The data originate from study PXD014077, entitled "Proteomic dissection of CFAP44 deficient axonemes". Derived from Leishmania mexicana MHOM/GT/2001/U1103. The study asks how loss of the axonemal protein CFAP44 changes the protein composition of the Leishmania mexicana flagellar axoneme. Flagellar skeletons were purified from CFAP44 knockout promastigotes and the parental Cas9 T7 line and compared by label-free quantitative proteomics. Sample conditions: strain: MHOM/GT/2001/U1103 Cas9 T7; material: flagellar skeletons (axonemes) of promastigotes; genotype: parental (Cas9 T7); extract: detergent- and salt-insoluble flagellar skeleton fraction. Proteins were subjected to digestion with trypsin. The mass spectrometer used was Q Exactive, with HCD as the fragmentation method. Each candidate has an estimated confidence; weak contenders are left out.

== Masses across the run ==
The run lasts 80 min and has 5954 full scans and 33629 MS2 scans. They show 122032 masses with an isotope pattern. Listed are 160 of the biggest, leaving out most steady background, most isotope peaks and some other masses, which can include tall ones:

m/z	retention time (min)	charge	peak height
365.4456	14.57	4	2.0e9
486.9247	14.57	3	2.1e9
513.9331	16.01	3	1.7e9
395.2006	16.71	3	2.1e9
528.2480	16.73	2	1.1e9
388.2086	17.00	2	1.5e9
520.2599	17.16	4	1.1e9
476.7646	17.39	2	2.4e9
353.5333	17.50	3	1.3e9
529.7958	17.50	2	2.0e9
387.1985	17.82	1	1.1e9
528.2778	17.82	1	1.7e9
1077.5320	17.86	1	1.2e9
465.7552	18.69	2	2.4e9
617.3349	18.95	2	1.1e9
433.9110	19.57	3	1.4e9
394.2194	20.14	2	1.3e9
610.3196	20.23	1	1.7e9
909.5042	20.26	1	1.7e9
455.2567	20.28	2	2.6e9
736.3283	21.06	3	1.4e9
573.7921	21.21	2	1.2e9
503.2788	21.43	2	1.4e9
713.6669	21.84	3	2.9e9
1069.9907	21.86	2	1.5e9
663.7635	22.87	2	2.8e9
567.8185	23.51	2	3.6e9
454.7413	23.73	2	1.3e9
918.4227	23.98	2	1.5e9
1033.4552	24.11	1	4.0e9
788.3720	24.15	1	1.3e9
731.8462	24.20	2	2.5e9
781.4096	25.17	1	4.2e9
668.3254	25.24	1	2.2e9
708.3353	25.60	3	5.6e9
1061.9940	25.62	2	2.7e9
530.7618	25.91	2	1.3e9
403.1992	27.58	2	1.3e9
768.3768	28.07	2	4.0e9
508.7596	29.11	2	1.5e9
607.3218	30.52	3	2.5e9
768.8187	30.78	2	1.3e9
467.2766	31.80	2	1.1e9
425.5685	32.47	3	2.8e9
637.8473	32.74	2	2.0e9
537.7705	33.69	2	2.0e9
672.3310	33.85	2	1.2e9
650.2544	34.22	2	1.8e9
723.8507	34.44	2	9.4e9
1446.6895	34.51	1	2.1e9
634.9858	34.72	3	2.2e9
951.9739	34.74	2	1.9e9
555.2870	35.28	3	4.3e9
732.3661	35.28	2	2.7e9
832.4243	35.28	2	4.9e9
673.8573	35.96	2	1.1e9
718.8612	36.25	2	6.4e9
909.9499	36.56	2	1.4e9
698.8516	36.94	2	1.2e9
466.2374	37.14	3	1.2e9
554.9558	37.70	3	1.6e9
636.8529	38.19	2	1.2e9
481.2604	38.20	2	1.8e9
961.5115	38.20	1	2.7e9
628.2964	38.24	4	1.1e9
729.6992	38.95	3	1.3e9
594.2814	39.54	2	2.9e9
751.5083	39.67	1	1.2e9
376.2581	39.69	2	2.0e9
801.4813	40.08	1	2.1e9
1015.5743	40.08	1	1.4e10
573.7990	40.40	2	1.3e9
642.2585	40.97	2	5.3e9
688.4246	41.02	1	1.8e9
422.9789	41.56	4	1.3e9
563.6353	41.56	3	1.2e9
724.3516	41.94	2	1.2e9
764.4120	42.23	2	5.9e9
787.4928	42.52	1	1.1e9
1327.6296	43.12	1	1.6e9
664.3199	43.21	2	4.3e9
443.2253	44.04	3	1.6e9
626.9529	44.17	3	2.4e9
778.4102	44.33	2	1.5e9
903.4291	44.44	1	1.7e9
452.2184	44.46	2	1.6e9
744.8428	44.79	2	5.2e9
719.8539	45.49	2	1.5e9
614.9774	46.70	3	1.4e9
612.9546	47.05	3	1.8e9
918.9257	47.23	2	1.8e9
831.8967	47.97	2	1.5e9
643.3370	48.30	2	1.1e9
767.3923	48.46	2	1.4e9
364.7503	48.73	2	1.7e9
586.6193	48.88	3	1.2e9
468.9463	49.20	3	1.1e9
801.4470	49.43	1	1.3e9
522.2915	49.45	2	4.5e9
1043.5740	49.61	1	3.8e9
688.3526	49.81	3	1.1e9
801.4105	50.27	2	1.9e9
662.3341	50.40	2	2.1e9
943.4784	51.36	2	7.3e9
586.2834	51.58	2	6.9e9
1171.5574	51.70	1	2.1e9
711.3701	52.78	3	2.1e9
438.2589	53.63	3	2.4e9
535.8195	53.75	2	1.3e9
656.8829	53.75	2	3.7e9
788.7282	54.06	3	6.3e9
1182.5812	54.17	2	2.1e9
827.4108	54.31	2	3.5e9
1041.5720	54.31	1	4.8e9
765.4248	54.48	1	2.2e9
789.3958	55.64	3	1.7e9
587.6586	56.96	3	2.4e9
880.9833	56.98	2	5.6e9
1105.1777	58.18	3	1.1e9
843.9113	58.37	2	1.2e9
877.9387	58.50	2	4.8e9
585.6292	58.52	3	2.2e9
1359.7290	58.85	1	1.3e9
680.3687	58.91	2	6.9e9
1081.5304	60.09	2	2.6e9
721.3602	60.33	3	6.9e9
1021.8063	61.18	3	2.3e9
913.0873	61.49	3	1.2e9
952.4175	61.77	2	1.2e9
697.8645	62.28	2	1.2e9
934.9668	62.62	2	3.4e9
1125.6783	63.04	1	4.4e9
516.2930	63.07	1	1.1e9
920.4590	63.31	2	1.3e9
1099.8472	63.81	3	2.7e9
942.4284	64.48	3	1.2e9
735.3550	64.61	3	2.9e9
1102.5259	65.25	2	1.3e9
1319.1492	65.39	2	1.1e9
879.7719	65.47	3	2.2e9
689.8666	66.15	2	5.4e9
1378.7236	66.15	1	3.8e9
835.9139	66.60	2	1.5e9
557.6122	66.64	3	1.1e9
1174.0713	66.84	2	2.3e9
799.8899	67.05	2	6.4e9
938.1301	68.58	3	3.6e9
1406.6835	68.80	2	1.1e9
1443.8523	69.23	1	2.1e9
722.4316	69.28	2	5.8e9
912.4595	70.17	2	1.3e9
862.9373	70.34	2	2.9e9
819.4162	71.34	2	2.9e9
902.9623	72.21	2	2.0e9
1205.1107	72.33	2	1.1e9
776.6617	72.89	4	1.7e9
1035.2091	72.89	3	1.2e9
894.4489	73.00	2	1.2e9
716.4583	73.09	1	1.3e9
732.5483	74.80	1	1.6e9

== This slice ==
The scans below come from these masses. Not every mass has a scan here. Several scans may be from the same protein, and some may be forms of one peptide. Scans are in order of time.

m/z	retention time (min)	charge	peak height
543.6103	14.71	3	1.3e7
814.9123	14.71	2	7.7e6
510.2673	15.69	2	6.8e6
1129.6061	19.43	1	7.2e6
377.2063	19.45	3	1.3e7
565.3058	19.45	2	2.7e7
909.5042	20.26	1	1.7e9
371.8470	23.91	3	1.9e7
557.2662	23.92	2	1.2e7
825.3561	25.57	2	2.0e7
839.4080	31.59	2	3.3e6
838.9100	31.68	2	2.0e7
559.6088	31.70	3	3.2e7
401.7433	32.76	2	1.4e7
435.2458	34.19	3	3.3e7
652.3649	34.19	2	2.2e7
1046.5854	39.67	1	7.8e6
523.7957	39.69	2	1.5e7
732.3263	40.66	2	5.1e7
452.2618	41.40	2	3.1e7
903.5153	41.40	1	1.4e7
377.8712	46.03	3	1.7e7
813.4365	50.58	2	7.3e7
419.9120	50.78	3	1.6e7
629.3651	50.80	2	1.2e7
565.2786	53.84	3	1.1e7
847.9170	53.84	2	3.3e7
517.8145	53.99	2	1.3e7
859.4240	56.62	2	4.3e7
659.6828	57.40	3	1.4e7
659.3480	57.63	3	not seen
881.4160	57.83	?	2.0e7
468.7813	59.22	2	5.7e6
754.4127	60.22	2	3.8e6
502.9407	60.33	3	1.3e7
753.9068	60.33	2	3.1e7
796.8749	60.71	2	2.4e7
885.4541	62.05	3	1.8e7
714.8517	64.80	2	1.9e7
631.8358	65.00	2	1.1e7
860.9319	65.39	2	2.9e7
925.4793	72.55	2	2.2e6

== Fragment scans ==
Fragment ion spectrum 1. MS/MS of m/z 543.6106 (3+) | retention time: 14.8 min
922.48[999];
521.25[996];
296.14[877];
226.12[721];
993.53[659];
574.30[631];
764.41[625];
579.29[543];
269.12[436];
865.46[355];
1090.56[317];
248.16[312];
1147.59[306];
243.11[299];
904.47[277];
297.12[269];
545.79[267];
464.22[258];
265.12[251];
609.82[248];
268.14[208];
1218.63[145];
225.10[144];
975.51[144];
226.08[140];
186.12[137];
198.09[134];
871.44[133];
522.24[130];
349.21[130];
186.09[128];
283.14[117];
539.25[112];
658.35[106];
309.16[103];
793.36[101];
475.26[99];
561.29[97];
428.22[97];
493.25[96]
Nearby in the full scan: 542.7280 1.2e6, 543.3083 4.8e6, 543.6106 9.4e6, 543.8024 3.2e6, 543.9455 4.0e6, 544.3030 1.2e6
Peptide matches:
1) QGGAPAGPAGTGKTETTK - confident
Protein: Dynein heavy chain (LMXM_13_1650, E9API9)
Ions assigned: 922.48 is y9, 521.25 is b7-H2O, 296.14 is b4-H2O, 226.12 is internal GAP, 993.53 is y10, 574.30 is y12++, 764.41 is y7, 579.29 is y5, 865.46 is y8, 1090.56 is y11, 248.16 is y2, 1147.59 is y12, 243.11 is b3, 904.47 is y9-H2O, 297.12 is b4-NH3, 545.79 is y11++, 464.22 is b6-H2O, 609.82 is y13++, 1218.63 is y13, 225.10 is b3-H2O, 975.51 is y10-H2O, 226.08 is b3-NH3, 186.12 is internal GK, 349.21 is y3, 186.09 is b2, 283.14 is internal GGAP, 539.25 is b7, 658.35 is y14++, 561.29 is y5-H2O

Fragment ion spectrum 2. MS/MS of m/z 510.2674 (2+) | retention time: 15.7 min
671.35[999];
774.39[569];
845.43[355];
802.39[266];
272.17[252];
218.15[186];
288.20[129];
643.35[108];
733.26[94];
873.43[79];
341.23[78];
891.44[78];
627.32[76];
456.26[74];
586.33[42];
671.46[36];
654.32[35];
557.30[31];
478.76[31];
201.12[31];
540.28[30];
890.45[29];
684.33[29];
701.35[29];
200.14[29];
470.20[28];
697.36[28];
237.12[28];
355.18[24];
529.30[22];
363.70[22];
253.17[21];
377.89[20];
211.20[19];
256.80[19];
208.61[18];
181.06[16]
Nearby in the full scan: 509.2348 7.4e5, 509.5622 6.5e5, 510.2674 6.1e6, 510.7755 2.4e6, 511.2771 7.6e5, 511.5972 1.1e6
Peptide matches:
1) ALRDTNMAK - confident
Protein: Dynein heavy chain (LMXM_13_1650, E9API9)
Ions assigned: 671.35 is b6, 774.39 is a7, 845.43 is a8, 802.39 is b7, 218.15 is y2, 643.35 is a6, 873.43 is b8, 341.23 is b3, 456.26 is b4, 654.32 is b6-NH3, 557.30 is b5, 201.12 is y2-NH3, 540.28 is b5-NH3, 200.14 is y2-H2O

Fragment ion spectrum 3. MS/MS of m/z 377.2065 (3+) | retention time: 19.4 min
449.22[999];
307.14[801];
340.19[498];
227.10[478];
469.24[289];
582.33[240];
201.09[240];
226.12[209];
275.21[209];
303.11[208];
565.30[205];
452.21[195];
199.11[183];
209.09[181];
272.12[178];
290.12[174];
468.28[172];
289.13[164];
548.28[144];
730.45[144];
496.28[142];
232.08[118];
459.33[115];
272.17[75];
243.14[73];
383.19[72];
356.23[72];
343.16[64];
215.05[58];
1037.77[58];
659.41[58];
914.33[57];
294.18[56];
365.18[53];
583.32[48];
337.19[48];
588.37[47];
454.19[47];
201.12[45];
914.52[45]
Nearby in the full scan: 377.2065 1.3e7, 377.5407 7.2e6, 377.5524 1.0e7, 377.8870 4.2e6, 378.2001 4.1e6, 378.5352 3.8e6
Peptide matches:
1) NKPELVAAC[+57.0215]K - confident
Protein: Dynein heavy chain (LMXM_13_1650, E9API9)
Ions assigned: 449.22 is y4, 307.14 is y2, 340.19 is internal PEL, 227.10 is internal PE, 469.24 is b4, 582.33 is b5, 226.12 is b2-NH3, 303.11 is internal AAC[+57.0215], 565.30 is b5-NH3, 452.21 is b4-NH3, 199.11 is internal PE-CO, 209.09 is internal PE-H2O, 290.12 is y2-NH3, 468.28 is internal KPEL, 289.13 is y2-H2O, 548.28 is y5, 232.08 is internal AC[+57.0215], 243.14 is b2
Another precursor seems to contribute: VTAEAAEAIKK (3+, m/z 377.55): 201.12 is b2, 275.21 is y2, 459.33 is y4, 588.37 is y5, 659.41 is y6, 730.45 is y7

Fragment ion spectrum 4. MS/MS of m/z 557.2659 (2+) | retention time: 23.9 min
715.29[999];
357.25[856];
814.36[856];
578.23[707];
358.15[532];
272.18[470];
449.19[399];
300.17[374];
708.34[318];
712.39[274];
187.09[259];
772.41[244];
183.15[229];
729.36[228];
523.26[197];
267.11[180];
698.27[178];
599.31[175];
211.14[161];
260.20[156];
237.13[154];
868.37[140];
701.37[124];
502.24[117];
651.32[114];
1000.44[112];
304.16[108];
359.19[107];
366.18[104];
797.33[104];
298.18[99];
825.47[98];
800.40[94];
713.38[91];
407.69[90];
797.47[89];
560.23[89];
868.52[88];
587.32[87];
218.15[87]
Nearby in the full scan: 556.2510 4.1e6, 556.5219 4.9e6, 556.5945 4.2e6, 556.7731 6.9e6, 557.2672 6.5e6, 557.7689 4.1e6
Peptide matches:
1) LWVHEC[+57.0215]NR - confident
Protein: Dynein heavy chain (LMXM_13_1650, E9API9)
Ions assigned: 715.29 is y5, 814.36 is y6, 578.23 is y4, 358.15 is y5++, 272.18 is a2, 449.19 is y3, 300.17 is b2, 267.11 is internal HE, 698.27 is y5-NH3, 237.13 is internal VH, 1000.44 is y7, 366.18 is internal VHE, 797.33 is y6-NH3, 407.69 is y6++, 560.23 is y4-H2O

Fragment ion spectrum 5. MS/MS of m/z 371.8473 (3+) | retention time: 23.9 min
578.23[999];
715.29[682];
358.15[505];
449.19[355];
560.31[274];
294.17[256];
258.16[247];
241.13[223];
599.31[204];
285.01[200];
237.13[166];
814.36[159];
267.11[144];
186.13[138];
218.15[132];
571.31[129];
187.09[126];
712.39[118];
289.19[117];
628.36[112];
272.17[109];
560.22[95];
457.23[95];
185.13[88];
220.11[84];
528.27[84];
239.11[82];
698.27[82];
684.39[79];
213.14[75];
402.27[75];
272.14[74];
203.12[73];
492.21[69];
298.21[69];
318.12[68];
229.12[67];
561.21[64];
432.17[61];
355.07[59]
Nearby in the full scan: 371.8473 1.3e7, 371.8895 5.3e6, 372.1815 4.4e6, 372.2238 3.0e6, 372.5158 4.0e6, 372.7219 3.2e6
Same neutral mass as scan 4, in a different charge state and at about the same time. Recurring here: that scan's y3, y4, y5, y5++ and y6.
Peptide matches:
1) LWVHEC[+57.0215]NR - confident
Protein: Dynein heavy chain (LMXM_13_1650, E9API9)
Ions assigned: 578.23 is y4, 715.29 is y5, 358.15 is y5++, 449.19 is y3, 237.13 is internal VH, 814.36 is y6, 267.11 is internal HE, 272.17 is a2, 560.22 is y4-H2O, 239.11 is internal HE-CO, 698.27 is y5-NH3, 272.14 is y2-NH3, 492.21 is y7-NH3++, 561.21 is y4-NH3, 432.17 is y3-NH3
Another precursor seems to contribute: RHYAALLAAK (3+, m/z 371.89): 218.15 is y2, 289.19 is y3, 294.17 is b2, 402.27 is y4, 457.23 is b3, 528.27 is b4, 599.31 is b5, 712.39 is b6

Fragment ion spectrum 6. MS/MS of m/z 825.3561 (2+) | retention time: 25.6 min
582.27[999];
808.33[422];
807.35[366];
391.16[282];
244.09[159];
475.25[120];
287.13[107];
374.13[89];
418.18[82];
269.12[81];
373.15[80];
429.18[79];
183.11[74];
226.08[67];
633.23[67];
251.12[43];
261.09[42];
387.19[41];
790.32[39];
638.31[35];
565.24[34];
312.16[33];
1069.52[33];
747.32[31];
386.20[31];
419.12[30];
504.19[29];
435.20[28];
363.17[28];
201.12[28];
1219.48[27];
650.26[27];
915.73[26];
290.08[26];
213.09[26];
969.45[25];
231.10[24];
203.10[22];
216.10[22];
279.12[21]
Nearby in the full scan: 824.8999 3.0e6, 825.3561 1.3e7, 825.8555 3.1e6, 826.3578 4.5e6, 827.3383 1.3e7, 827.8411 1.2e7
Peptide matches:
1) VTETC[+57.0215]EEYYAQEK - fairly confident
Protein: Dynein heavy chain (LMXM_13_1650, E9API9)
Ions assigned: 475.25 is y4, 183.11 is b2-H2O, 387.19 is y3-NH3, 638.31 is y5, 312.16 is b3-H2O, 386.20 is y3-H2O, 201.12 is b2, 1219.48 is y9

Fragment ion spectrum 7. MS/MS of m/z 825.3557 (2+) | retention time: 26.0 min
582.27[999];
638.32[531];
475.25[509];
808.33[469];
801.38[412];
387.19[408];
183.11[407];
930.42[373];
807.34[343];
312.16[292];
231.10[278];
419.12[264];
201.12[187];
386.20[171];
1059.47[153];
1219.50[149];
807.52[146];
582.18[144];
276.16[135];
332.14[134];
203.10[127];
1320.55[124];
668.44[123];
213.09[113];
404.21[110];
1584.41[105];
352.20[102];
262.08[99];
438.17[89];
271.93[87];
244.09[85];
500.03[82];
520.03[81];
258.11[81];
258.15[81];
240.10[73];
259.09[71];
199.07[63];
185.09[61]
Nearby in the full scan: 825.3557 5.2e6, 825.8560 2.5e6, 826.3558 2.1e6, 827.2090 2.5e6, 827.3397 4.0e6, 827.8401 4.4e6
Same precursor as scan 6 and at about the same time. The peaks in common include that scan's b2, y4, y5 and y9.
Peptide matches:
1) VTETC[+57.0215]EEYYAQEK - confident
Protein: Dynein heavy chain (LMXM_13_1650, E9API9)
Ions assigned: 638.32 is y5, 475.25 is y4, 801.38 is y6, 387.19 is y3-NH3, 183.11 is b2-H2O, 930.42 is y7, 312.16 is b3-H2O, 231.10 is internal TE, 419.12 is internal C[+57.0215]EE, 201.12 is b2, 386.20 is y3-H2O, 1059.47 is y8, 1219.50 is y9, 582.18 is internal C[+57.0215]EEY, 276.16 is y2, 332.14 is internal TET, 203.10 is internal TE-CO, 1320.55 is y10, 213.09 is internal TE-H2O, 404.21 is y3, 262.08 is internal TC[+57.0215], 258.11 is internal QE, 258.15 is y2-H2O, 259.09 is internal EE

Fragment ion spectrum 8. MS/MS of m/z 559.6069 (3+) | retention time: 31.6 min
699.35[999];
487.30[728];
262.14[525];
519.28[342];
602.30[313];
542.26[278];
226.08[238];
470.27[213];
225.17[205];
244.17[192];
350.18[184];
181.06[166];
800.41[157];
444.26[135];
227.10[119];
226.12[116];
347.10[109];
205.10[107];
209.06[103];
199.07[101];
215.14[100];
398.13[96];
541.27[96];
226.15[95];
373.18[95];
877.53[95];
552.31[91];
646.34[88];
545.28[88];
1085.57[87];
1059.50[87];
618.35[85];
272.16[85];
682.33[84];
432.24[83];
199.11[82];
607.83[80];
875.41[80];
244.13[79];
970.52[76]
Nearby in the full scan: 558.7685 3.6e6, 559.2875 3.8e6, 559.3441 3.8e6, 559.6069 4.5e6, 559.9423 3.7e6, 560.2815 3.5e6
Peptide matches:
1) ENSDQTDRLVSGIDK - fairly confident
Protein: Dynein heavy chain (LMXM_13_1650, E9API9)
Ions assigned: 262.14 is y2, 519.28 is y5, 226.08 is b2-H2O, 552.31 is y10++, 618.35 is y6, 432.24 is y4, 607.83 is y11-NH3++, 244.13 is y2-H2O

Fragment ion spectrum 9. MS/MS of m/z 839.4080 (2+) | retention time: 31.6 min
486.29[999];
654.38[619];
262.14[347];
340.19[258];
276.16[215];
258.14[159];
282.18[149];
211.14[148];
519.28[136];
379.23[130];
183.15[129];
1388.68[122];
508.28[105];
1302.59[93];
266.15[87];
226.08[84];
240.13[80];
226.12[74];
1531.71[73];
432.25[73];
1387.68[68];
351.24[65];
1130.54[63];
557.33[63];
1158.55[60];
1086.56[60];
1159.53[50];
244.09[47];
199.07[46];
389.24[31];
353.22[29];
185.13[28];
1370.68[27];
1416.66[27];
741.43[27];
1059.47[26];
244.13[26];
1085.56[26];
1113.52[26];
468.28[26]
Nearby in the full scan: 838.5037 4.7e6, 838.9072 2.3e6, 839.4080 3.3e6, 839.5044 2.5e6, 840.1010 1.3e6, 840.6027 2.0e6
Peptide matches:
1) ENSDQTDRLVSGIDK picked at isotope +1 - fairly confident
Protein: Dynein heavy chain (LMXM_13_1650, E9API9)
Ions assigned: 262.14 is y2, 519.28 is y5, 1302.59 is b12, 226.08 is b2-H2O, 432.25 is y4, 1130.54 is a10, 1158.55 is b10, 1086.56 is y10-NH3, 244.09 is b2, 1059.47 is b9, 244.13 is y2-H2O

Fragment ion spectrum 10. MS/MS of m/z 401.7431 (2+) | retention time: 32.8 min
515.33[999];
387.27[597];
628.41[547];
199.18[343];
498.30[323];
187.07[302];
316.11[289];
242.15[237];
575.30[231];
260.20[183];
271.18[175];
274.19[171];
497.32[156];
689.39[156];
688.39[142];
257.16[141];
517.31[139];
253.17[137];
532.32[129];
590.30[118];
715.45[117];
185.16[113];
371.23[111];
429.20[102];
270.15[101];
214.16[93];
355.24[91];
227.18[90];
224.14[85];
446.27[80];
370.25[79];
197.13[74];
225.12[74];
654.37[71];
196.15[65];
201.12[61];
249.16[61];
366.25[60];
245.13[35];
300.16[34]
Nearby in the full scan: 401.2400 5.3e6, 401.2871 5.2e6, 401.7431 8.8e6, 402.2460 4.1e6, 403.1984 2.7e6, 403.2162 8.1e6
Peptide matches:
1) SSLQLVR - fairly confident
Protein: Dynein heavy chain (LMXM_13_1650, E9API9)
Ions assigned: 515.33 is y4, 387.27 is y3, 628.41 is y5, 498.30 is y4-NH3, 242.15 is internal LQ, 274.19 is y2, 497.32 is y4-H2O, 257.16 is y2-NH3, 715.45 is y6, 270.15 is b3-H2O, 214.16 is internal LQ-CO, 355.24 is internal LQL, 370.25 is y3-NH3, 201.12 is internal SL

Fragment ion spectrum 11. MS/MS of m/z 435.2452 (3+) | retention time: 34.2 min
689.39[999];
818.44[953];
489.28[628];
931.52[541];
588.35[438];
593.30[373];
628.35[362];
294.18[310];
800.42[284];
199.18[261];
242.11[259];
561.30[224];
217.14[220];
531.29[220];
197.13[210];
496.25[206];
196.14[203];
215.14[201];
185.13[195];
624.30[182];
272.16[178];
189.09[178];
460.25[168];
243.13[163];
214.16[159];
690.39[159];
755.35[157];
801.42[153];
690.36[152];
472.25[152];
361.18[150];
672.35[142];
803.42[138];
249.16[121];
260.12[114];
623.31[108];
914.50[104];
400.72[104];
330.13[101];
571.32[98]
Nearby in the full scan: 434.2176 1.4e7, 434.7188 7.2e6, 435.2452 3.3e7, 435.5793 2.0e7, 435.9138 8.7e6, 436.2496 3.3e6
Peptide matches:
1) TSALLETVGREK - confident
Protein: Dynein heavy chain (LMXM_13_1650, E9API9)
Ions assigned: 689.39 is y6, 818.44 is y7, 489.28 is y4, 931.52 is y8, 588.35 is y5, 800.42 is y7-H2O, 242.11 is b3-H2O, 215.14 is internal LE-CO, 185.13 is internal AL, 272.16 is internal SAL, 189.09 is b2, 243.13 is internal LE, 801.42 is y7-NH3, 472.25 is y4-NH3, 260.12 is b3, 914.50 is y8-NH3, 400.72 is y7-H2O++, 571.32 is y5-NH3

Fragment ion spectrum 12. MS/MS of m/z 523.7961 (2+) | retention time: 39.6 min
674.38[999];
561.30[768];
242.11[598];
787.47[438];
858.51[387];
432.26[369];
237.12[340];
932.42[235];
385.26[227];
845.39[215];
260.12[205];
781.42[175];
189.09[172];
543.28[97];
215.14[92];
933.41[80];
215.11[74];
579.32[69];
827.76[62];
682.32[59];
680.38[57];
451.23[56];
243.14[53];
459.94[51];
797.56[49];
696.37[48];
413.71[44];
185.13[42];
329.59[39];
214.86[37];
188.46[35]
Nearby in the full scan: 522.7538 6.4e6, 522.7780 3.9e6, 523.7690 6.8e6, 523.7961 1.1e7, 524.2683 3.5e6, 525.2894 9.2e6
Compared with scan 11, the neutral mass is about 257.14 Da lighter. Recurring here: scan 11's b2 and b3. Shifted by that mass: that scan's y6 to 432.26 (y4 here), y7 to 561.30 (y5 here), y8 to 674.38 (y6 here).
Peptide matches:
1) TSALLETVGR - confident
Protein: Dynein heavy chain (LMXM_13_1650, E9API9)
Ions assigned: 674.38 is y6, 561.30 is y5, 242.11 is b3-H2O, 787.47 is y7, 858.51 is y8, 432.26 is y4, 260.12 is b3, 189.09 is b2, 215.14 is internal LE-CO, 215.11 is y2-NH3, 243.14 is internal LE, 185.13 is internal AL

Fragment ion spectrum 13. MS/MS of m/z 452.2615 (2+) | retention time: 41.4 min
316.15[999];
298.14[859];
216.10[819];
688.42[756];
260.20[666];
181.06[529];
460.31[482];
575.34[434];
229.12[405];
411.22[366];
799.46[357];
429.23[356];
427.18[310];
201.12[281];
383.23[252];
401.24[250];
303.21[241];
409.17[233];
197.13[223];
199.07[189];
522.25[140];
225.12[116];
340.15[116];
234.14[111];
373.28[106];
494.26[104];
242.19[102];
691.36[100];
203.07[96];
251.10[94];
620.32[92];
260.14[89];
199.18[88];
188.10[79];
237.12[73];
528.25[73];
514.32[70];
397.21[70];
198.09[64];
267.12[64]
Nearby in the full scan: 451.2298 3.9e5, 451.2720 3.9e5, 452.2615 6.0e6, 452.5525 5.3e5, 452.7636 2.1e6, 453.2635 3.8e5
Peptide matches:
1) SQLDSLIK - confident
Protein: Dynein heavy chain (LMXM_13_1650, E9API9)
Ions assigned: 316.15 is internal LDS, 298.14 is internal LDS-H2O, 216.10 is b2, 688.42 is y6, 260.20 is y2, 460.31 is y4, 575.34 is y5, 799.46 is y7-NH3, 429.23 is internal LDSL, 427.18 is b4-NH3, 199.07 is b2-NH3, 373.28 is y3, 242.19 is y2-H2O, 188.10 is a2, 198.09 is b2-H2O

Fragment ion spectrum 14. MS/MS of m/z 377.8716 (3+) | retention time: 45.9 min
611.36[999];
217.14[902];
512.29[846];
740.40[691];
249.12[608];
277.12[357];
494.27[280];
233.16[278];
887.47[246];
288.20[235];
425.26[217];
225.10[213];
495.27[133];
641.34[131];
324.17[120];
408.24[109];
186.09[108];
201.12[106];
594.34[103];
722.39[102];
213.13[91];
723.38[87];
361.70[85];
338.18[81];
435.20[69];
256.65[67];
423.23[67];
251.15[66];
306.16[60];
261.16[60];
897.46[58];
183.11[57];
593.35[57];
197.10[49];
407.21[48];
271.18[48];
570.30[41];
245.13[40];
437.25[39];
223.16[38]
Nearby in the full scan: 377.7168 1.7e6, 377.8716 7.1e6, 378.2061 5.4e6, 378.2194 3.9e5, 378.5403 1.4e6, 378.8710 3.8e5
Peptide matches:
1) MIFEVSHLR - confident
Protein: Dynein heavy chain (LMXM_13_1650, E9API9)
Ions assigned: 611.36 is y5, 217.14 is a2, 512.29 is y4, 740.40 is y6, 249.12 is internal FE-CO, 277.12 is internal FE, 233.16 is internal IF-CO, 887.47 is y7, 288.20 is y2, 425.26 is y3, 225.10 is internal SH, 495.27 is y4-NH3, 324.17 is internal VSH, 408.24 is y3-NH3, 594.34 is y5-NH3, 722.39 is y6-H2O, 213.13 is y3++, 723.38 is y6-NH3, 361.70 is y6-H2O++, 338.18 is internal SHL, 256.65 is y4++, 251.15 is internal HL, 306.16 is internal VSH-H2O, 261.16 is internal IF, 593.35 is y5-H2O, 197.10 is internal SH-CO, 271.18 is y2-NH3, 245.13 is b2, 437.25 is internal VSHL, 223.16 is internal HL-CO

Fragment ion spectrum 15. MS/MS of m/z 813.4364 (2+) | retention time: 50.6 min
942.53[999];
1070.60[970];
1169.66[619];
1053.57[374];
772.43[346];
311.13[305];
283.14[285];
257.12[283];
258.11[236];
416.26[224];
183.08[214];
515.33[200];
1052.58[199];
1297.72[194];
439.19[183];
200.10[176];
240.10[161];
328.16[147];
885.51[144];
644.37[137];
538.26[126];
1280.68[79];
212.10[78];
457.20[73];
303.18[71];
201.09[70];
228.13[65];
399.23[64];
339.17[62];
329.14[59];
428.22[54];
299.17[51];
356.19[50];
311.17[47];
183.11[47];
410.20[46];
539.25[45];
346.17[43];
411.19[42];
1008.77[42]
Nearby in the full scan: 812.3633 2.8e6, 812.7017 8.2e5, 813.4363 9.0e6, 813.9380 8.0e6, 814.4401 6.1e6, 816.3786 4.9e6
Peptide matches:
1) EAGAQVQGLQEVLQR - confident
Protein: Dynein heavy chain (LMXM_13_1650, E9API9)
Ions assigned: 942.53 is y8, 1070.60 is y9, 1169.66 is y10, 1053.57 is y9-NH3, 772.43 is y6, 311.13 is b4-H2O, 257.12 is internal GAQ, 258.11 is b3, 416.26 is y3, 183.08 is b2-H2O, 515.33 is y4, 1052.58 is y9-H2O, 1297.72 is y11, 439.19 is b5-H2O, 200.10 is internal AQ, 240.10 is b3-H2O, 328.16 is internal AGAQ, 885.51 is y7, 644.37 is y5, 538.26 is b6-H2O, 1280.68 is y11-NH3, 457.20 is b5, 303.18 is y2, 201.09 is b2, 228.13 is internal QV, 399.23 is y3-NH3, 329.14 is b4, 299.17 is internal AQV, 356.19 is internal QVQ, 539.25 is b6-NH3

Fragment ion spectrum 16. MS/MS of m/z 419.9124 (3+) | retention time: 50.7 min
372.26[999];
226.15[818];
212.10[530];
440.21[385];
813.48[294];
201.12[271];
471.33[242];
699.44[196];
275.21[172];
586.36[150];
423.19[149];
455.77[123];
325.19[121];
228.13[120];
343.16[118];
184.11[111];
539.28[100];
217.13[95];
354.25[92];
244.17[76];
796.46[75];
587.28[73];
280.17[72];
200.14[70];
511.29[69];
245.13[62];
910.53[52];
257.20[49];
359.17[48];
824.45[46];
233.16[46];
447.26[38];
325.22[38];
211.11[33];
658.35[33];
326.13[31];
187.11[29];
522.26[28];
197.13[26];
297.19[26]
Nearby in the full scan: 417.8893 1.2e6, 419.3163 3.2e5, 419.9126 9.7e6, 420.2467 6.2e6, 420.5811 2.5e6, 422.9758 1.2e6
Peptide matches:
1) SLFPNLDVPKK - confident
Protein: Dynein heavy chain (LMXM_13_1650, E9API9)
Ions assigned: 372.26 is y3, 226.15 is internal PK, 212.10 is internal PN, 440.21 is internal PNLD, 813.48 is y7, 201.12 is b2, 471.33 is y4, 699.44 is y6, 275.21 is y2, 586.36 is y5, 455.77 is y8++, 325.19 is internal PNL, 228.13 is internal NL, 343.16 is internal NLD, 184.11 is internal PN-CO, 539.28 is internal PNLDV, 217.13 is internal FP-CO, 354.25 is y3-H2O, 796.46 is y7-NH3, 200.14 is internal NL-CO, 245.13 is internal FP, 910.53 is y8, 257.20 is y2-H2O, 359.17 is internal FPN, 447.26 is y8-NH3++, 325.22 is internal VPK, 197.13 is internal VP

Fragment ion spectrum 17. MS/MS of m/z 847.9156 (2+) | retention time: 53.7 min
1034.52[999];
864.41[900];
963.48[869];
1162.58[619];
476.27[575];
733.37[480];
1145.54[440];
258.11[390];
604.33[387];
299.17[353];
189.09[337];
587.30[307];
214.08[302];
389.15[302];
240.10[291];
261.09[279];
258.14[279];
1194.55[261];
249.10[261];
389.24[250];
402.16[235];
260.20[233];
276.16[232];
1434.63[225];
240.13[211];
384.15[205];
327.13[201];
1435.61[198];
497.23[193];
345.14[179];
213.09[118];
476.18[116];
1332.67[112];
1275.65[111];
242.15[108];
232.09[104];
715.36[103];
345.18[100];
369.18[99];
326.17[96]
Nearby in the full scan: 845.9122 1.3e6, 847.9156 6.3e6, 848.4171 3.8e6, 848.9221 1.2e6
Peptide matches:
1) TSSSGLQAVMEQSLEK - confident
Protein: Dynein heavy chain (LMXM_13_1650, E9API9)
Ions assigned: 1034.52 is y9, 864.41 is y7, 963.48 is y8, 1162.58 is y10, 476.27 is y4, 733.37 is y6, 1145.54 is y10-NH3, 258.11 is b3-H2O, 604.33 is y5, 299.17 is internal GLQ, 189.09 is b2, 587.30 is y5-NH3, 214.08 is internal SSG-H2O, 389.15 is internal MEQ, 261.09 is internal ME, 258.14 is y2-H2O, 389.24 is y3, 402.16 is b5-H2O, 276.16 is y2, 345.14 is b4-H2O, 476.18 is internal MEQS, 1332.67 is y12, 1275.65 is y11, 242.15 is internal LQ, 232.09 is internal SSG, 715.36 is y6-H2O, 345.18 is internal SSGL

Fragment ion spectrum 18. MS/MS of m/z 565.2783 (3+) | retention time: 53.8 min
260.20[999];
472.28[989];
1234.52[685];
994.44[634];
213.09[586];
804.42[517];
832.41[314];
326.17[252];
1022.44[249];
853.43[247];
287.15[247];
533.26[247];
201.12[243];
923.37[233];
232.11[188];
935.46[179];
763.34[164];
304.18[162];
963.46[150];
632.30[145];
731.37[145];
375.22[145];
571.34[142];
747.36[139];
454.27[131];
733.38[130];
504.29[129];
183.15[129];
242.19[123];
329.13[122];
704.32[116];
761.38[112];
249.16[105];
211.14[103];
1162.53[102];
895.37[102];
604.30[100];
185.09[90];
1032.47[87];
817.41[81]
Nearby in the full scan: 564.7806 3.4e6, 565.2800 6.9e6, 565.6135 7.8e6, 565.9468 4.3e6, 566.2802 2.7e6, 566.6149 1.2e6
Peptide matches:
1) SLFRPC[+57.0215]AMC[+57.0215]VPDLK - confident
Protein: Dynein heavy chain (LMXM_13_1650, E9API9)
Ions assigned: 260.20 is y2, 472.28 is y4, 804.42 is a7, 832.41 is b7, 326.17 is internal PDL, 201.12 is b2, 935.46 is a8, 963.46 is b8, 731.37 is y6, 375.22 is y3, 571.34 is y5, 747.36 is y12++, 454.27 is y4-H2O, 733.38 is a6, 504.29 is b4, 242.19 is y2-H2O, 329.13 is internal PC[+57.0215]A, 761.38 is b6

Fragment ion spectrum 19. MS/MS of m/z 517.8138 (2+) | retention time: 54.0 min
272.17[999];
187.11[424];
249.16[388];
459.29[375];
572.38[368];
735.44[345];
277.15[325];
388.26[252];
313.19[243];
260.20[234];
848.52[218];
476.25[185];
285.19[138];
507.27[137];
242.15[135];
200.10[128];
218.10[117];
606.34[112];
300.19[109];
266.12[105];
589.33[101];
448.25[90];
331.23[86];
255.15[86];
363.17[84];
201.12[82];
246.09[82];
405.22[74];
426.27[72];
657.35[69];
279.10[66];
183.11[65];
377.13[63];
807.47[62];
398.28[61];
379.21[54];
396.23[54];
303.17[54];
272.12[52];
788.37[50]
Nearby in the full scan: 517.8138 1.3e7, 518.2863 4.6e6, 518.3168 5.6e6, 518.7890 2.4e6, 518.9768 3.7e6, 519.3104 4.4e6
Peptide matches:
1) SVLYIAGALK - confident
Protein: Dynein heavy chain (LMXM_13_1650, E9API9)
Ions assigned: 187.11 is b2, 459.29 is y5, 572.38 is y6, 735.44 is y7, 388.26 is y4, 313.19 is internal IAGA, 260.20 is y2, 848.52 is y8, 242.15 is internal IAG, 200.10 is internal AGA, 300.19 is b3, 331.23 is y3, 405.22 is internal YIAG

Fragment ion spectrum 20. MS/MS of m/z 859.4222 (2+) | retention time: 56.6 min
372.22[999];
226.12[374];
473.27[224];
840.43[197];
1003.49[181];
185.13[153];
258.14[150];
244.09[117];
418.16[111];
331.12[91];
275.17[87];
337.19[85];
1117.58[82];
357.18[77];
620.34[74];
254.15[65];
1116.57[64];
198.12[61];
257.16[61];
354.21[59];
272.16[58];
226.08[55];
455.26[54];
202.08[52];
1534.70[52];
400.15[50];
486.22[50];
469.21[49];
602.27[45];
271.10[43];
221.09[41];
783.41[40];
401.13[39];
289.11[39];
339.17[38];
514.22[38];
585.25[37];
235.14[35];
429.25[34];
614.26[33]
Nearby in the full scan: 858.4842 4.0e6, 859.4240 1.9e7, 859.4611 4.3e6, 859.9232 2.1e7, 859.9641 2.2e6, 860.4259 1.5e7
Peptide matches:
1) AISSNELYGYFTPQK - confident
Protein: Dynein heavy chain (LMXM_13_1650, E9API9)
Ions assigned: 372.22 is y3, 226.12 is internal PQ, 473.27 is y4, 840.43 is y7, 1003.49 is y8, 185.13 is b2, 258.14 is y2-NH3, 244.09 is internal NE, 418.16 is internal SSNE, 331.12 is internal SNE, 275.17 is y2, 1117.58 is y9 13C, 357.18 is internal NEL, 620.34 is y5, 254.15 is b3-H2O, 1116.57 is y9, 198.12 is internal PQ-CO, 257.16 is y2-H2O, 354.21 is y3-H2O, 272.16 is b3, 226.08 is internal NE-H2O, 455.26 is y4-H2O, 202.08 is internal SN, 469.21 is internal GYFT, 271.10 is internal SSN-H2O, 221.09 is internal YG, 783.41 is y6, 289.11 is internal SSN, 339.17 is internal NEL-H2O, 585.25 is b6-NH3

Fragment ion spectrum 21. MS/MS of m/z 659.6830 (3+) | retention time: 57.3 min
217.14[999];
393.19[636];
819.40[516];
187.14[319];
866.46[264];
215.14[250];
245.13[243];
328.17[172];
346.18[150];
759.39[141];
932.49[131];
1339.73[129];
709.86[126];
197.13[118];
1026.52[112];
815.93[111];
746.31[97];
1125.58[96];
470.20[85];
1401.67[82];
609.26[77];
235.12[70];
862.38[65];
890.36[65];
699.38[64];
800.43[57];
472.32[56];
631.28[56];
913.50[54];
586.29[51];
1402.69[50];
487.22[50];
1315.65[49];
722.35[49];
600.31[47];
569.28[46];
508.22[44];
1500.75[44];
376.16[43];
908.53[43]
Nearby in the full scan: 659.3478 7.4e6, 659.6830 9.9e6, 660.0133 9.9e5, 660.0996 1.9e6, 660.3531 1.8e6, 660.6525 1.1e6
Peptide matches:
1) MLTLVSNERIPLTDSMR picked at isotope +1 - confident
Protein: Dynein heavy chain (LMXM_13_1650, E9API9)
Ions assigned: 217.14 is a2, 393.19 is y3, 819.40 is y7, 187.14 is internal LT-CO, 866.46 is y15++, 215.14 is internal LT, 245.13 is b2, 328.17 is b3-H2O, 346.18 is b3, 759.39 is y13++, 932.49 is y8, 709.86 is y12++, 197.13 is internal LT-H2O, 815.93 is y14++, 1401.67 is y12-NH3, 487.22 is internal SNER, 722.35 is y6, 600.31 is y10-H2O++, 508.22 is y4, 1500.75 is y13-NH3, 376.16 is y3-NH3

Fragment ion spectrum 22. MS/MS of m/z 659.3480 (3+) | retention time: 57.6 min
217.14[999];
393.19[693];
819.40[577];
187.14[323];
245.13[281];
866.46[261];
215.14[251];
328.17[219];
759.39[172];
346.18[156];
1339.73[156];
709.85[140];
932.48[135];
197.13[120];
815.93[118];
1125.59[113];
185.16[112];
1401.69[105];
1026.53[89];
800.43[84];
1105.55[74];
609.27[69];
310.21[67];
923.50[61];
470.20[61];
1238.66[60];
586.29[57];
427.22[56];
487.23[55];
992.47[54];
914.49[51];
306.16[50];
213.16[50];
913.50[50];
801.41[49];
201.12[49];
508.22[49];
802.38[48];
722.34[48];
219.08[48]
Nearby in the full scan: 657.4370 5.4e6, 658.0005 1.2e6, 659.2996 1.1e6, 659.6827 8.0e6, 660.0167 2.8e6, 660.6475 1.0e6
Peptide matches:
1) MLTLVSNERIPLTDSMR - confident
Protein: Dynein heavy chain (LMXM_13_1650, E9API9)
Ions assigned: 217.14 is a2, 393.19 is y3, 819.40 is y7, 187.14 is internal LT-CO, 245.13 is b2, 866.46 is y15++, 215.14 is internal LT, 328.17 is b3-H2O, 759.39 is y13++, 346.18 is b3, 709.85 is y12++, 932.48 is y8, 197.13 is internal LT-H2O, 815.93 is y14++, 185.16 is internal LV-CO, 1401.69 is y12-NH3, 609.27 is y5, 427.22 is internal PLTD, 487.23 is internal SNER, 306.16 is y2, 213.16 is internal LV, 508.22 is y4, 802.38 is y7-NH3, 722.34 is y6, 219.08 is internal SM

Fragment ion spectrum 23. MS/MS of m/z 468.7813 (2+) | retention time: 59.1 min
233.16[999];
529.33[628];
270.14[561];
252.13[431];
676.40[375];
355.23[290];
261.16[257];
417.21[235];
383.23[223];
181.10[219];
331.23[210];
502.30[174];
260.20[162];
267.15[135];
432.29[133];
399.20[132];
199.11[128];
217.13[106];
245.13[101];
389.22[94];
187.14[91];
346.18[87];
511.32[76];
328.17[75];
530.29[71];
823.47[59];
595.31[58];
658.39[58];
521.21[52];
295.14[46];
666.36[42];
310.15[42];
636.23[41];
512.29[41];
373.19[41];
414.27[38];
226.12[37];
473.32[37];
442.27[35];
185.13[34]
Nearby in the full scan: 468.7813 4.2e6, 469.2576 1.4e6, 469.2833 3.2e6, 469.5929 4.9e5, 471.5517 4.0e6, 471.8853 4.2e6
Peptide matches:
1) LFFPTAIK - confident
Protein: Dynein heavy chain (LMXM_13_1650, E9API9)
Ions assigned: 233.16 is a2, 529.33 is y5, 270.14 is internal PTA, 252.13 is internal PTA-H2O, 676.40 is y6, 261.16 is b2, 417.21 is internal FPTA, 383.23 is internal PTAI, 181.10 is internal PT-H2O, 331.23 is y3, 260.20 is y2, 267.15 is internal FF-CO, 432.29 is y4, 199.11 is internal PT, 217.13 is internal FP-CO, 245.13 is internal FP, 346.18 is internal FPT, 511.32 is y5-H2O, 328.17 is internal FPT-H2O, 823.47 is y7, 658.39 is y6-H2O, 295.14 is internal FF, 414.27 is y4-H2O, 185.13 is internal AI

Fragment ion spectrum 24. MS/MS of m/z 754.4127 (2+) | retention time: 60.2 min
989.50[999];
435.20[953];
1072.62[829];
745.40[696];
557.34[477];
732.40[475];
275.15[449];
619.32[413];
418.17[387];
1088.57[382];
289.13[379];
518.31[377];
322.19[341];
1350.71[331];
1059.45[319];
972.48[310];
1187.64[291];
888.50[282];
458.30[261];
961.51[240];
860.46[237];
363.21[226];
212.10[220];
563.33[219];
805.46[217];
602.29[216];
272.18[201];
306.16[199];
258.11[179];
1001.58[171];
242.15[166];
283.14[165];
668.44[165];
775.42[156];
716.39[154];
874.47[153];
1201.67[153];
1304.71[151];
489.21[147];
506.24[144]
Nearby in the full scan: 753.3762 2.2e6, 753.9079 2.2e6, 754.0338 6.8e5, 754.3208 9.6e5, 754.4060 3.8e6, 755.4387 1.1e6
Peptide matches:
1) RYDALLQEVIMR picked at isotope +1 - confident
Protein: Dynein heavy chain (LMXM_13_1650, E9API9)
Ions assigned: 989.50 is b8, 435.20 is b3, 1072.62 is y9, 745.40 is precursor-NH3++, 732.40 is b6, 619.32 is b5, 418.17 is b3-NH3, 1088.57 is b9, 289.13 is y2-NH3, 518.31 is y4, 1350.71 is y11, 972.48 is b8-NH3, 1187.64 is y10, 888.50 is y7, 961.51 is a8, 860.46 is b7, 602.29 is b5-NH3, 306.16 is y2, 258.11 is internal QE, 1001.58 is y8, 242.15 is internal LQ, 775.42 is y6, 1201.67 is b10, 489.21 is b4-NH3, 506.24 is b4

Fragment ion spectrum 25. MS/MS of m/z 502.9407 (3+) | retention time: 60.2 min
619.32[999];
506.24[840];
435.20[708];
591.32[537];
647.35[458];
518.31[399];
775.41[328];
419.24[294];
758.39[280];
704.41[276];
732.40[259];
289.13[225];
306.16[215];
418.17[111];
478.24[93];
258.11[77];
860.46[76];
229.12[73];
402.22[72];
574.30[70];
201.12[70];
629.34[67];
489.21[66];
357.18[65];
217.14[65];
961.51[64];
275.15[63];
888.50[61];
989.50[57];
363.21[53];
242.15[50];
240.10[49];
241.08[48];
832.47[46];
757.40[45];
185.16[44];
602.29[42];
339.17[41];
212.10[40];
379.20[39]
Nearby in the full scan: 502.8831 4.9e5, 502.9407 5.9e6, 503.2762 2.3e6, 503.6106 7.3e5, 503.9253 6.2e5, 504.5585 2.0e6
Peptide matches:
1) RYDALLQEVIMR - confident
Protein: Dynein heavy chain (LMXM_13_1650, E9API9)
Ions assigned: 619.32 is b5, 506.24 is b4, 435.20 is b3, 591.32 is a5, 647.35 is y5, 518.31 is y4, 775.41 is y6, 419.24 is y3, 758.39 is y6-NH3, 704.41 is a6, 732.40 is b6, 289.13 is y2-NH3, 306.16 is y2, 418.17 is b3-NH3, 478.24 is a4, 258.11 is internal QE, 860.46 is b7, 229.12 is internal EV, 402.22 is y3-NH3, 201.12 is internal EV-CO, 629.34 is y5-H2O, 489.21 is b4-NH3, 357.18 is internal QEV, 961.51 is a8, 888.50 is y7, 989.50 is b8, 242.15 is internal LQ, 240.10 is internal QE-H2O, 832.47 is a7, 757.40 is y6-H2O, 602.29 is b5-NH3, 339.17 is internal QEV-H2O, 379.20 is y6-H2O++

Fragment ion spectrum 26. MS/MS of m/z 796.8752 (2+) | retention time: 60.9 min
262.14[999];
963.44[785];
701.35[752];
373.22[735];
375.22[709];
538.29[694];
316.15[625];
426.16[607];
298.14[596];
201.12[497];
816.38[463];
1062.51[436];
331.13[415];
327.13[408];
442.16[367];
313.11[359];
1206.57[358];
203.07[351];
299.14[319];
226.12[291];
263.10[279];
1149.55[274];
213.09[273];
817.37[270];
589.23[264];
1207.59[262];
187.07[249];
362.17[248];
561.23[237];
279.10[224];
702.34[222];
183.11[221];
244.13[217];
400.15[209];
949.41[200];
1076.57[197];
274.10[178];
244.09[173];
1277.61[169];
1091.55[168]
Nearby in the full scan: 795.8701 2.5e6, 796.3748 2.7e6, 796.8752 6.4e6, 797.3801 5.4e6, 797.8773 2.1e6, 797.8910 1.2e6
Peptide matches:
1) ISDAGSVFDYYIDK - confident
Protein: Dynein heavy chain (LMXM_13_1650, E9API9)
Ions assigned: 262.14 is y2, 963.44 is y7, 701.35 is y5, 375.22 is y3, 538.29 is y4, 316.15 is b3, 426.16 is internal FDY, 298.14 is b3-H2O, 201.12 is b2, 816.38 is y6, 1062.51 is y8, 331.13 is internal SDAG, 327.13 is internal YY, 1206.57 is y10, 203.07 is internal SD, 299.14 is internal YY-CO, 263.10 is internal FD, 1149.55 is y9, 589.23 is internal FDYY, 187.07 is internal DA, 362.17 is internal VFD, 279.10 is internal DY, 183.11 is b2-H2O, 244.13 is y2-H2O, 274.10 is internal SDA, 244.09 is internal DAG, 1277.61 is y11

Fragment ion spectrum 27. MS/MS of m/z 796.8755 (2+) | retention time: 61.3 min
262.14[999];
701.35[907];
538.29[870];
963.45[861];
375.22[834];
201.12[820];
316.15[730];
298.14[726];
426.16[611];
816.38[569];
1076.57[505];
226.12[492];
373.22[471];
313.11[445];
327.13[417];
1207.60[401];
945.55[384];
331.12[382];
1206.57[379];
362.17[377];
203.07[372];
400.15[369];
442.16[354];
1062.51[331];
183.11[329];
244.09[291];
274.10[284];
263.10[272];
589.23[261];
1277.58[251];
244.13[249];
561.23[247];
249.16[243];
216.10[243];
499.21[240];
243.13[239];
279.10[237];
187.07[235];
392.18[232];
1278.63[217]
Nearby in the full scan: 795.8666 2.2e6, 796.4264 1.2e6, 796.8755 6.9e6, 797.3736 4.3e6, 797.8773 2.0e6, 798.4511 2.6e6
Same precursor as scan 26 and at about the same time. Recurring here: scan 26's y2, y3, y4, y5, y6, y7, y8 and y10.
Peptide matches:
1) ISDAGSVFDYYIDK - confident
Protein: Dynein heavy chain (LMXM_13_1650, E9API9)
Ions assigned: 262.14 is y2, 701.35 is y5, 538.29 is y4, 963.45 is y7, 375.22 is y3, 201.12 is b2, 316.15 is b3, 298.14 is b3-H2O, 426.16 is internal FDY, 816.38 is y6, 327.13 is internal YY, 331.12 is internal SDAG, 1206.57 is y10, 362.17 is internal VFD, 203.07 is internal SD, 442.16 is internal DYY, 1062.51 is y8, 183.11 is b2-H2O, 244.09 is internal DAG, 274.10 is internal SDA, 263.10 is internal FD, 589.23 is internal FDYY, 244.13 is y2-H2O, 216.10 is internal AGS, 279.10 is internal DY, 187.07 is internal DA, 392.18 is internal YID

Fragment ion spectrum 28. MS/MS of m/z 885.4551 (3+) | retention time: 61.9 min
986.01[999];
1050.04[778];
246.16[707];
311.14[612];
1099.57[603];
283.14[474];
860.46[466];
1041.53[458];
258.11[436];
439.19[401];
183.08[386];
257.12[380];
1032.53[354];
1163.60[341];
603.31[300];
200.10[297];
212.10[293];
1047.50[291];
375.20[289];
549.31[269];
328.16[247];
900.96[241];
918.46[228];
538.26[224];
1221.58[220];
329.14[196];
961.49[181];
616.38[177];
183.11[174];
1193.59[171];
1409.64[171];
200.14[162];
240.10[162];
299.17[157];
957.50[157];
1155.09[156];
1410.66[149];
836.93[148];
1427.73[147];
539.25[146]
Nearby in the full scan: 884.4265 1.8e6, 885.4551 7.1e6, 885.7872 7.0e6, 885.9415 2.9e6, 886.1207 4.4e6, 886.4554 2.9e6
Peptide matches:
1) EAGAQVQGLQEVLQRESVEVEEAR - confident
Protein: Dynein heavy chain (LMXM_13_1650, E9API9)
Ions assigned: 986.01 is y17++, 1050.04 is y18++, 246.16 is y2, 311.14 is b4-H2O, 1099.57 is y19++, 1041.53 is y18-NH3++, 258.11 is b3, 439.19 is b5-H2O, 183.08 is b2-H2O, 257.12 is internal GAQ, 1163.60 is y20++, 603.31 is y5, 200.10 is internal AQ, 1047.50 is y9, 375.20 is y3, 328.16 is internal AGAQ, 900.96 is y15++, 918.46 is y8, 538.26 is b6-H2O, 329.14 is b4, 240.10 is b3-H2O, 299.17 is internal AQV, 957.50 is y16++, 1155.09 is y20-NH3++, 836.93 is y14++, 539.25 is b6-NH3

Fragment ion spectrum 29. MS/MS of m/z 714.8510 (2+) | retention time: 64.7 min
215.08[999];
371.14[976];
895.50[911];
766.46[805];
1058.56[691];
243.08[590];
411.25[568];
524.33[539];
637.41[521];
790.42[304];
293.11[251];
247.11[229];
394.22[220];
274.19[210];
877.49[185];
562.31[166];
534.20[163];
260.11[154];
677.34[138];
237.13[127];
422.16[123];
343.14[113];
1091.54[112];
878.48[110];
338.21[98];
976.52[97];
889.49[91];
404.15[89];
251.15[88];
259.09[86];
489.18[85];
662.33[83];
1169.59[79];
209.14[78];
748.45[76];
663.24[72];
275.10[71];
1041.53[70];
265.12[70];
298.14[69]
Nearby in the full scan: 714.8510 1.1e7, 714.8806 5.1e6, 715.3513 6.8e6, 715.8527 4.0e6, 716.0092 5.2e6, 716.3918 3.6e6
Peptide matches:
1) C[+39.9949]VQYEELLHVR - leaning
Protein: Dynein heavy chain (LMXM_13_1650, E9API9), if the peptide is right
Ions assigned: 215.08 is a2, 371.14 is b3, 895.50 is y7, 766.46 is y6, 1058.56 is y8, 243.08 is b2, 411.25 is y3, 524.33 is y4, 637.41 is y5, 293.11 is internal YE, 394.22 is y3-NH3, 274.19 is y2, 877.49 is y7-H2O, 534.20 is b4, 237.13 is internal HV, 422.16 is internal YEE, 343.14 is a3, 878.48 is y7-NH3, 404.15 is internal YEE-H2O, 251.15 is internal LH, 259.09 is internal EE, 1169.59 is y9-NH3, 209.14 is internal HV-CO, 748.45 is y6-H2O, 663.24 is b5, 275.10 is internal YE-H2O, 1041.53 is y8-NH3, 265.12 is internal YE-CO

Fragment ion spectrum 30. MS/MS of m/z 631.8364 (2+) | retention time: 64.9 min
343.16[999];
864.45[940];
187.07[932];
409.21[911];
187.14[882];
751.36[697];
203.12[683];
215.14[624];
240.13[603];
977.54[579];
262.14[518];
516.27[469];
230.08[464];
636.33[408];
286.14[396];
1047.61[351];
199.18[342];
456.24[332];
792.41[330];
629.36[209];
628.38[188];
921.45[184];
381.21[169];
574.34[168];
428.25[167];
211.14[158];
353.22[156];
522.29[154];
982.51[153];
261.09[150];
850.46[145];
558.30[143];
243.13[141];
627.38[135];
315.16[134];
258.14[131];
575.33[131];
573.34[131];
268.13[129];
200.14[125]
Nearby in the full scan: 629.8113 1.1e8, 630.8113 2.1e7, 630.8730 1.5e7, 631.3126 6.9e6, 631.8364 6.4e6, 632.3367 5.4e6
Peptide matches:
1) EGVILDNLFDK - confident
Protein: Dynein heavy chain (LMXM_13_1650, E9API9)
Ions assigned: 343.16 is internal LDN, 864.45 is y7, 187.07 is b2, 409.21 is y3, 751.36 is y6, 977.54 is y8, 262.14 is y2, 230.08 is internal DN, 636.33 is y5, 286.14 is b3, 456.24 is internal ILDN, 381.21 is b4-H2O, 522.29 is y4, 258.14 is a3, 268.13 is b3-H2O

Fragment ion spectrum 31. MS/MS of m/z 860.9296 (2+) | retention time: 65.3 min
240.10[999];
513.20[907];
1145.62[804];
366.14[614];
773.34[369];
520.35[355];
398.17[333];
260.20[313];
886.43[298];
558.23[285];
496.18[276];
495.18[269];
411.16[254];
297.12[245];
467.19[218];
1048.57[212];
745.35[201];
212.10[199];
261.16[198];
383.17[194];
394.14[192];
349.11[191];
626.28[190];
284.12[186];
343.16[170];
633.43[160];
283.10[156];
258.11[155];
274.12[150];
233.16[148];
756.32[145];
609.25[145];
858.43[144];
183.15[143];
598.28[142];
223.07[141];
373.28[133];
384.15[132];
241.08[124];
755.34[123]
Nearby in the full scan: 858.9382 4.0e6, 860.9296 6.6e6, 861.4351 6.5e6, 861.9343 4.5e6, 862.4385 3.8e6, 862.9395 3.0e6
Peptide matches:
1) EQGNFPGENDIFILK - confident
Protein: Dynein heavy chain (LMXM_13_1650, E9API9)
Ions assigned: 240.10 is b2-H2O, 513.20 is internal PGEND, 1145.62 is y10, 520.35 is y4, 398.17 is internal PGEN, 260.20 is y2, 558.23 is b5-H2O, 411.16 is b4-H2O, 297.12 is b3-H2O, 1048.57 is y9, 626.28 is internal PGENDI, 284.12 is internal PGE, 343.16 is internal NDI, 633.43 is y5, 258.11 is b2, 373.28 is y3, 241.08 is b2-NH3

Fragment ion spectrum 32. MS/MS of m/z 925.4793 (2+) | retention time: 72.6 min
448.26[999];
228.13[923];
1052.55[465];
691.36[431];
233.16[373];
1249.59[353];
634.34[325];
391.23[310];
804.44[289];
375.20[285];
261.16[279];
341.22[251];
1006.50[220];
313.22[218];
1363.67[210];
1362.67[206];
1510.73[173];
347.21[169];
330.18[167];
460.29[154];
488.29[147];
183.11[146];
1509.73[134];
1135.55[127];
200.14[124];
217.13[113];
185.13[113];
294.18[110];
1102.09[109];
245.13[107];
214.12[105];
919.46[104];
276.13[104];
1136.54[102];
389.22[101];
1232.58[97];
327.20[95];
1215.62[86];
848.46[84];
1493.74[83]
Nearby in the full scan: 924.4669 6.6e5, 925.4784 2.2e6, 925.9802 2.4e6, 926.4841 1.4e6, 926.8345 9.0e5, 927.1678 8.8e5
Peptide matches:
1) AGVIFINESDLGWGPFK - confident
Protein: Dynein heavy chain (LMXM_13_1650, E9API9)
Ions assigned: 448.26 is y4, 228.13 is b3, 691.36 is y6, 233.16 is internal IF-CO, 1249.59 is y11, 634.34 is y5, 391.23 is y3, 804.44 is y7, 375.20 is internal FIN, 261.16 is internal IF, 341.22 is b4, 1006.50 is y9, 313.22 is a4, 1363.67 is y12 13C, 1362.67 is y12, 1510.73 is y13 13C, 460.29 is a5, 488.29 is b5, 1509.73 is y13, 1135.55 is y10, 200.14 is a3, 217.13 is internal PF-CO, 294.18 is y2, 245.13 is internal PF, 919.46 is y8

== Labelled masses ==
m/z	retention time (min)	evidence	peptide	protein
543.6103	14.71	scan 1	QGGAPAGPAGTGKTETTK	Dynein heavy chain (E9API9)
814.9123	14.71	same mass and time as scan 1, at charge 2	QGGAPAGPAGTGKTETTK	Dynein heavy chain (E9API9)
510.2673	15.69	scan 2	ALRDTNMAK	Dynein heavy chain (E9API9)
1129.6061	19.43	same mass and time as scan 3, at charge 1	NKPELVAAC[+57.0215]K	Dynein heavy chain (E9API9)
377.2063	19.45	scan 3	NKPELVAAC[+57.0215]K	Dynein heavy chain (E9API9)
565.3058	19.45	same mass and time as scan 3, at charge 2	NKPELVAAC[+57.0215]K	Dynein heavy chain (E9API9)
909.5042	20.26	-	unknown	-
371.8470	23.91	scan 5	LWVHEC[+57.0215]NR	Dynein heavy chain (E9API9)
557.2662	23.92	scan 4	LWVHEC[+57.0215]NR	Dynein heavy chain (E9API9)
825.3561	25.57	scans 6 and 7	VTETC[+57.0215]EEYYAQEK	Dynein heavy chain (E9API9)
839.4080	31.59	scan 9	ENSDQTDRLVSGIDK picked at isotope +1	Dynein heavy chain (E9API9)
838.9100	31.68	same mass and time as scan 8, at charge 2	ENSDQTDRLVSGIDK	Dynein heavy chain (E9API9)
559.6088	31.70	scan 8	ENSDQTDRLVSGIDK	Dynein heavy chain (E9API9)
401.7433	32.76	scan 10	SSLQLVR	Dynein heavy chain (E9API9)
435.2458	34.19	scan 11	TSALLETVGREK	Dynein heavy chain (E9API9)
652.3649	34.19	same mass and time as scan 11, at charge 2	TSALLETVGREK	Dynein heavy chain (E9API9)
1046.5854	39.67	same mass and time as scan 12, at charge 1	TSALLETVGR	Dynein heavy chain (E9API9)
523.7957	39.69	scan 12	TSALLETVGR	Dynein heavy chain (E9API9)
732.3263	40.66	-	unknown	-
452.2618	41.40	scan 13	SQLDSLIK	Dynein heavy chain (E9API9)
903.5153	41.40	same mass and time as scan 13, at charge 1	SQLDSLIK	Dynein heavy chain (E9API9)
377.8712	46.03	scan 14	MIFEVSHLR	Dynein heavy chain (E9API9)
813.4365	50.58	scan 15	EAGAQVQGLQEVLQR	Dynein heavy chain (E9API9)
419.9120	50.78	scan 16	SLFPNLDVPKK	Dynein heavy chain (E9API9)
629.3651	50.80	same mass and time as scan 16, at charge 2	SLFPNLDVPKK	Dynein heavy chain (E9API9)
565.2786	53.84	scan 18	SLFRPC[+57.0215]AMC[+57.0215]VPDLK	Dynein heavy chain (E9API9)
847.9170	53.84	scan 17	TSSSGLQAVMEQSLEK	Dynein heavy chain (E9API9)
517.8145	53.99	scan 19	SVLYIAGALK	Dynein heavy chain (E9API9)
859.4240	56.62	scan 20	AISSNELYGYFTPQK	Dynein heavy chain (E9API9)
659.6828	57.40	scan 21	MLTLVSNERIPLTDSMR picked at isotope +1	Dynein heavy chain (E9API9)
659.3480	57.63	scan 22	MLTLVSNERIPLTDSMR	Dynein heavy chain (E9API9)
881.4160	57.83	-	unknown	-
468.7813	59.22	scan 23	LFFPTAIK	Dynein heavy chain (E9API9)
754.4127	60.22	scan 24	RYDALLQEVIMR picked at isotope +1	Dynein heavy chain (E9API9)
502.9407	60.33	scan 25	RYDALLQEVIMR	Dynein heavy chain (E9API9)
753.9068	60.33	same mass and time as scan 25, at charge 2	RYDALLQEVIMR	Dynein heavy chain (E9API9)
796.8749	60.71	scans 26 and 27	ISDAGSVFDYYIDK	Dynein heavy chain (E9API9)
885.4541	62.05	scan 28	EAGAQVQGLQEVLQRESVEVEEAR	Dynein heavy chain (E9API9)
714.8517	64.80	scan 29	C[+39.9949]VQYEELLHVR (uncertain)	Dynein heavy chain (E9API9), if the peptide is right
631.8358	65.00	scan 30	EGVILDNLFDK	Dynein heavy chain (E9API9)
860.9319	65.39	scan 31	EQGNFPGENDIFILK	Dynein heavy chain (E9API9)
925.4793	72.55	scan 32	AGVIFINESDLGWGPFK	Dynein heavy chain (E9API9)

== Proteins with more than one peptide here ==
- Scans 1, 2, 3, 4, 5, 6, 7, 8, 9, 10, 11, 12, 13, 14, 15, 16, 17, 18, 19, 20, 21, 22, 23, 24, 25, 26, 27, 28, 30, 31 and 32: 25 peptides of Dynein heavy chain (LMXM_13_1650, E9API9). These scans cover residues 1811-1818, 1919-1936, 2043-2056, 2104-2113, 2128-2136, 2151-2171, 2176-2190, 2246-2260, 2310-2335, 2345-2361, 2372-2382, 2478-2491, 2585-2600, 2738-2745, 2772-2786, 2800-2811, 3098-3110, 3137-3151, 3154-3177 and 3180-3191 of its 4667 residues. Scan 29 may belong here too.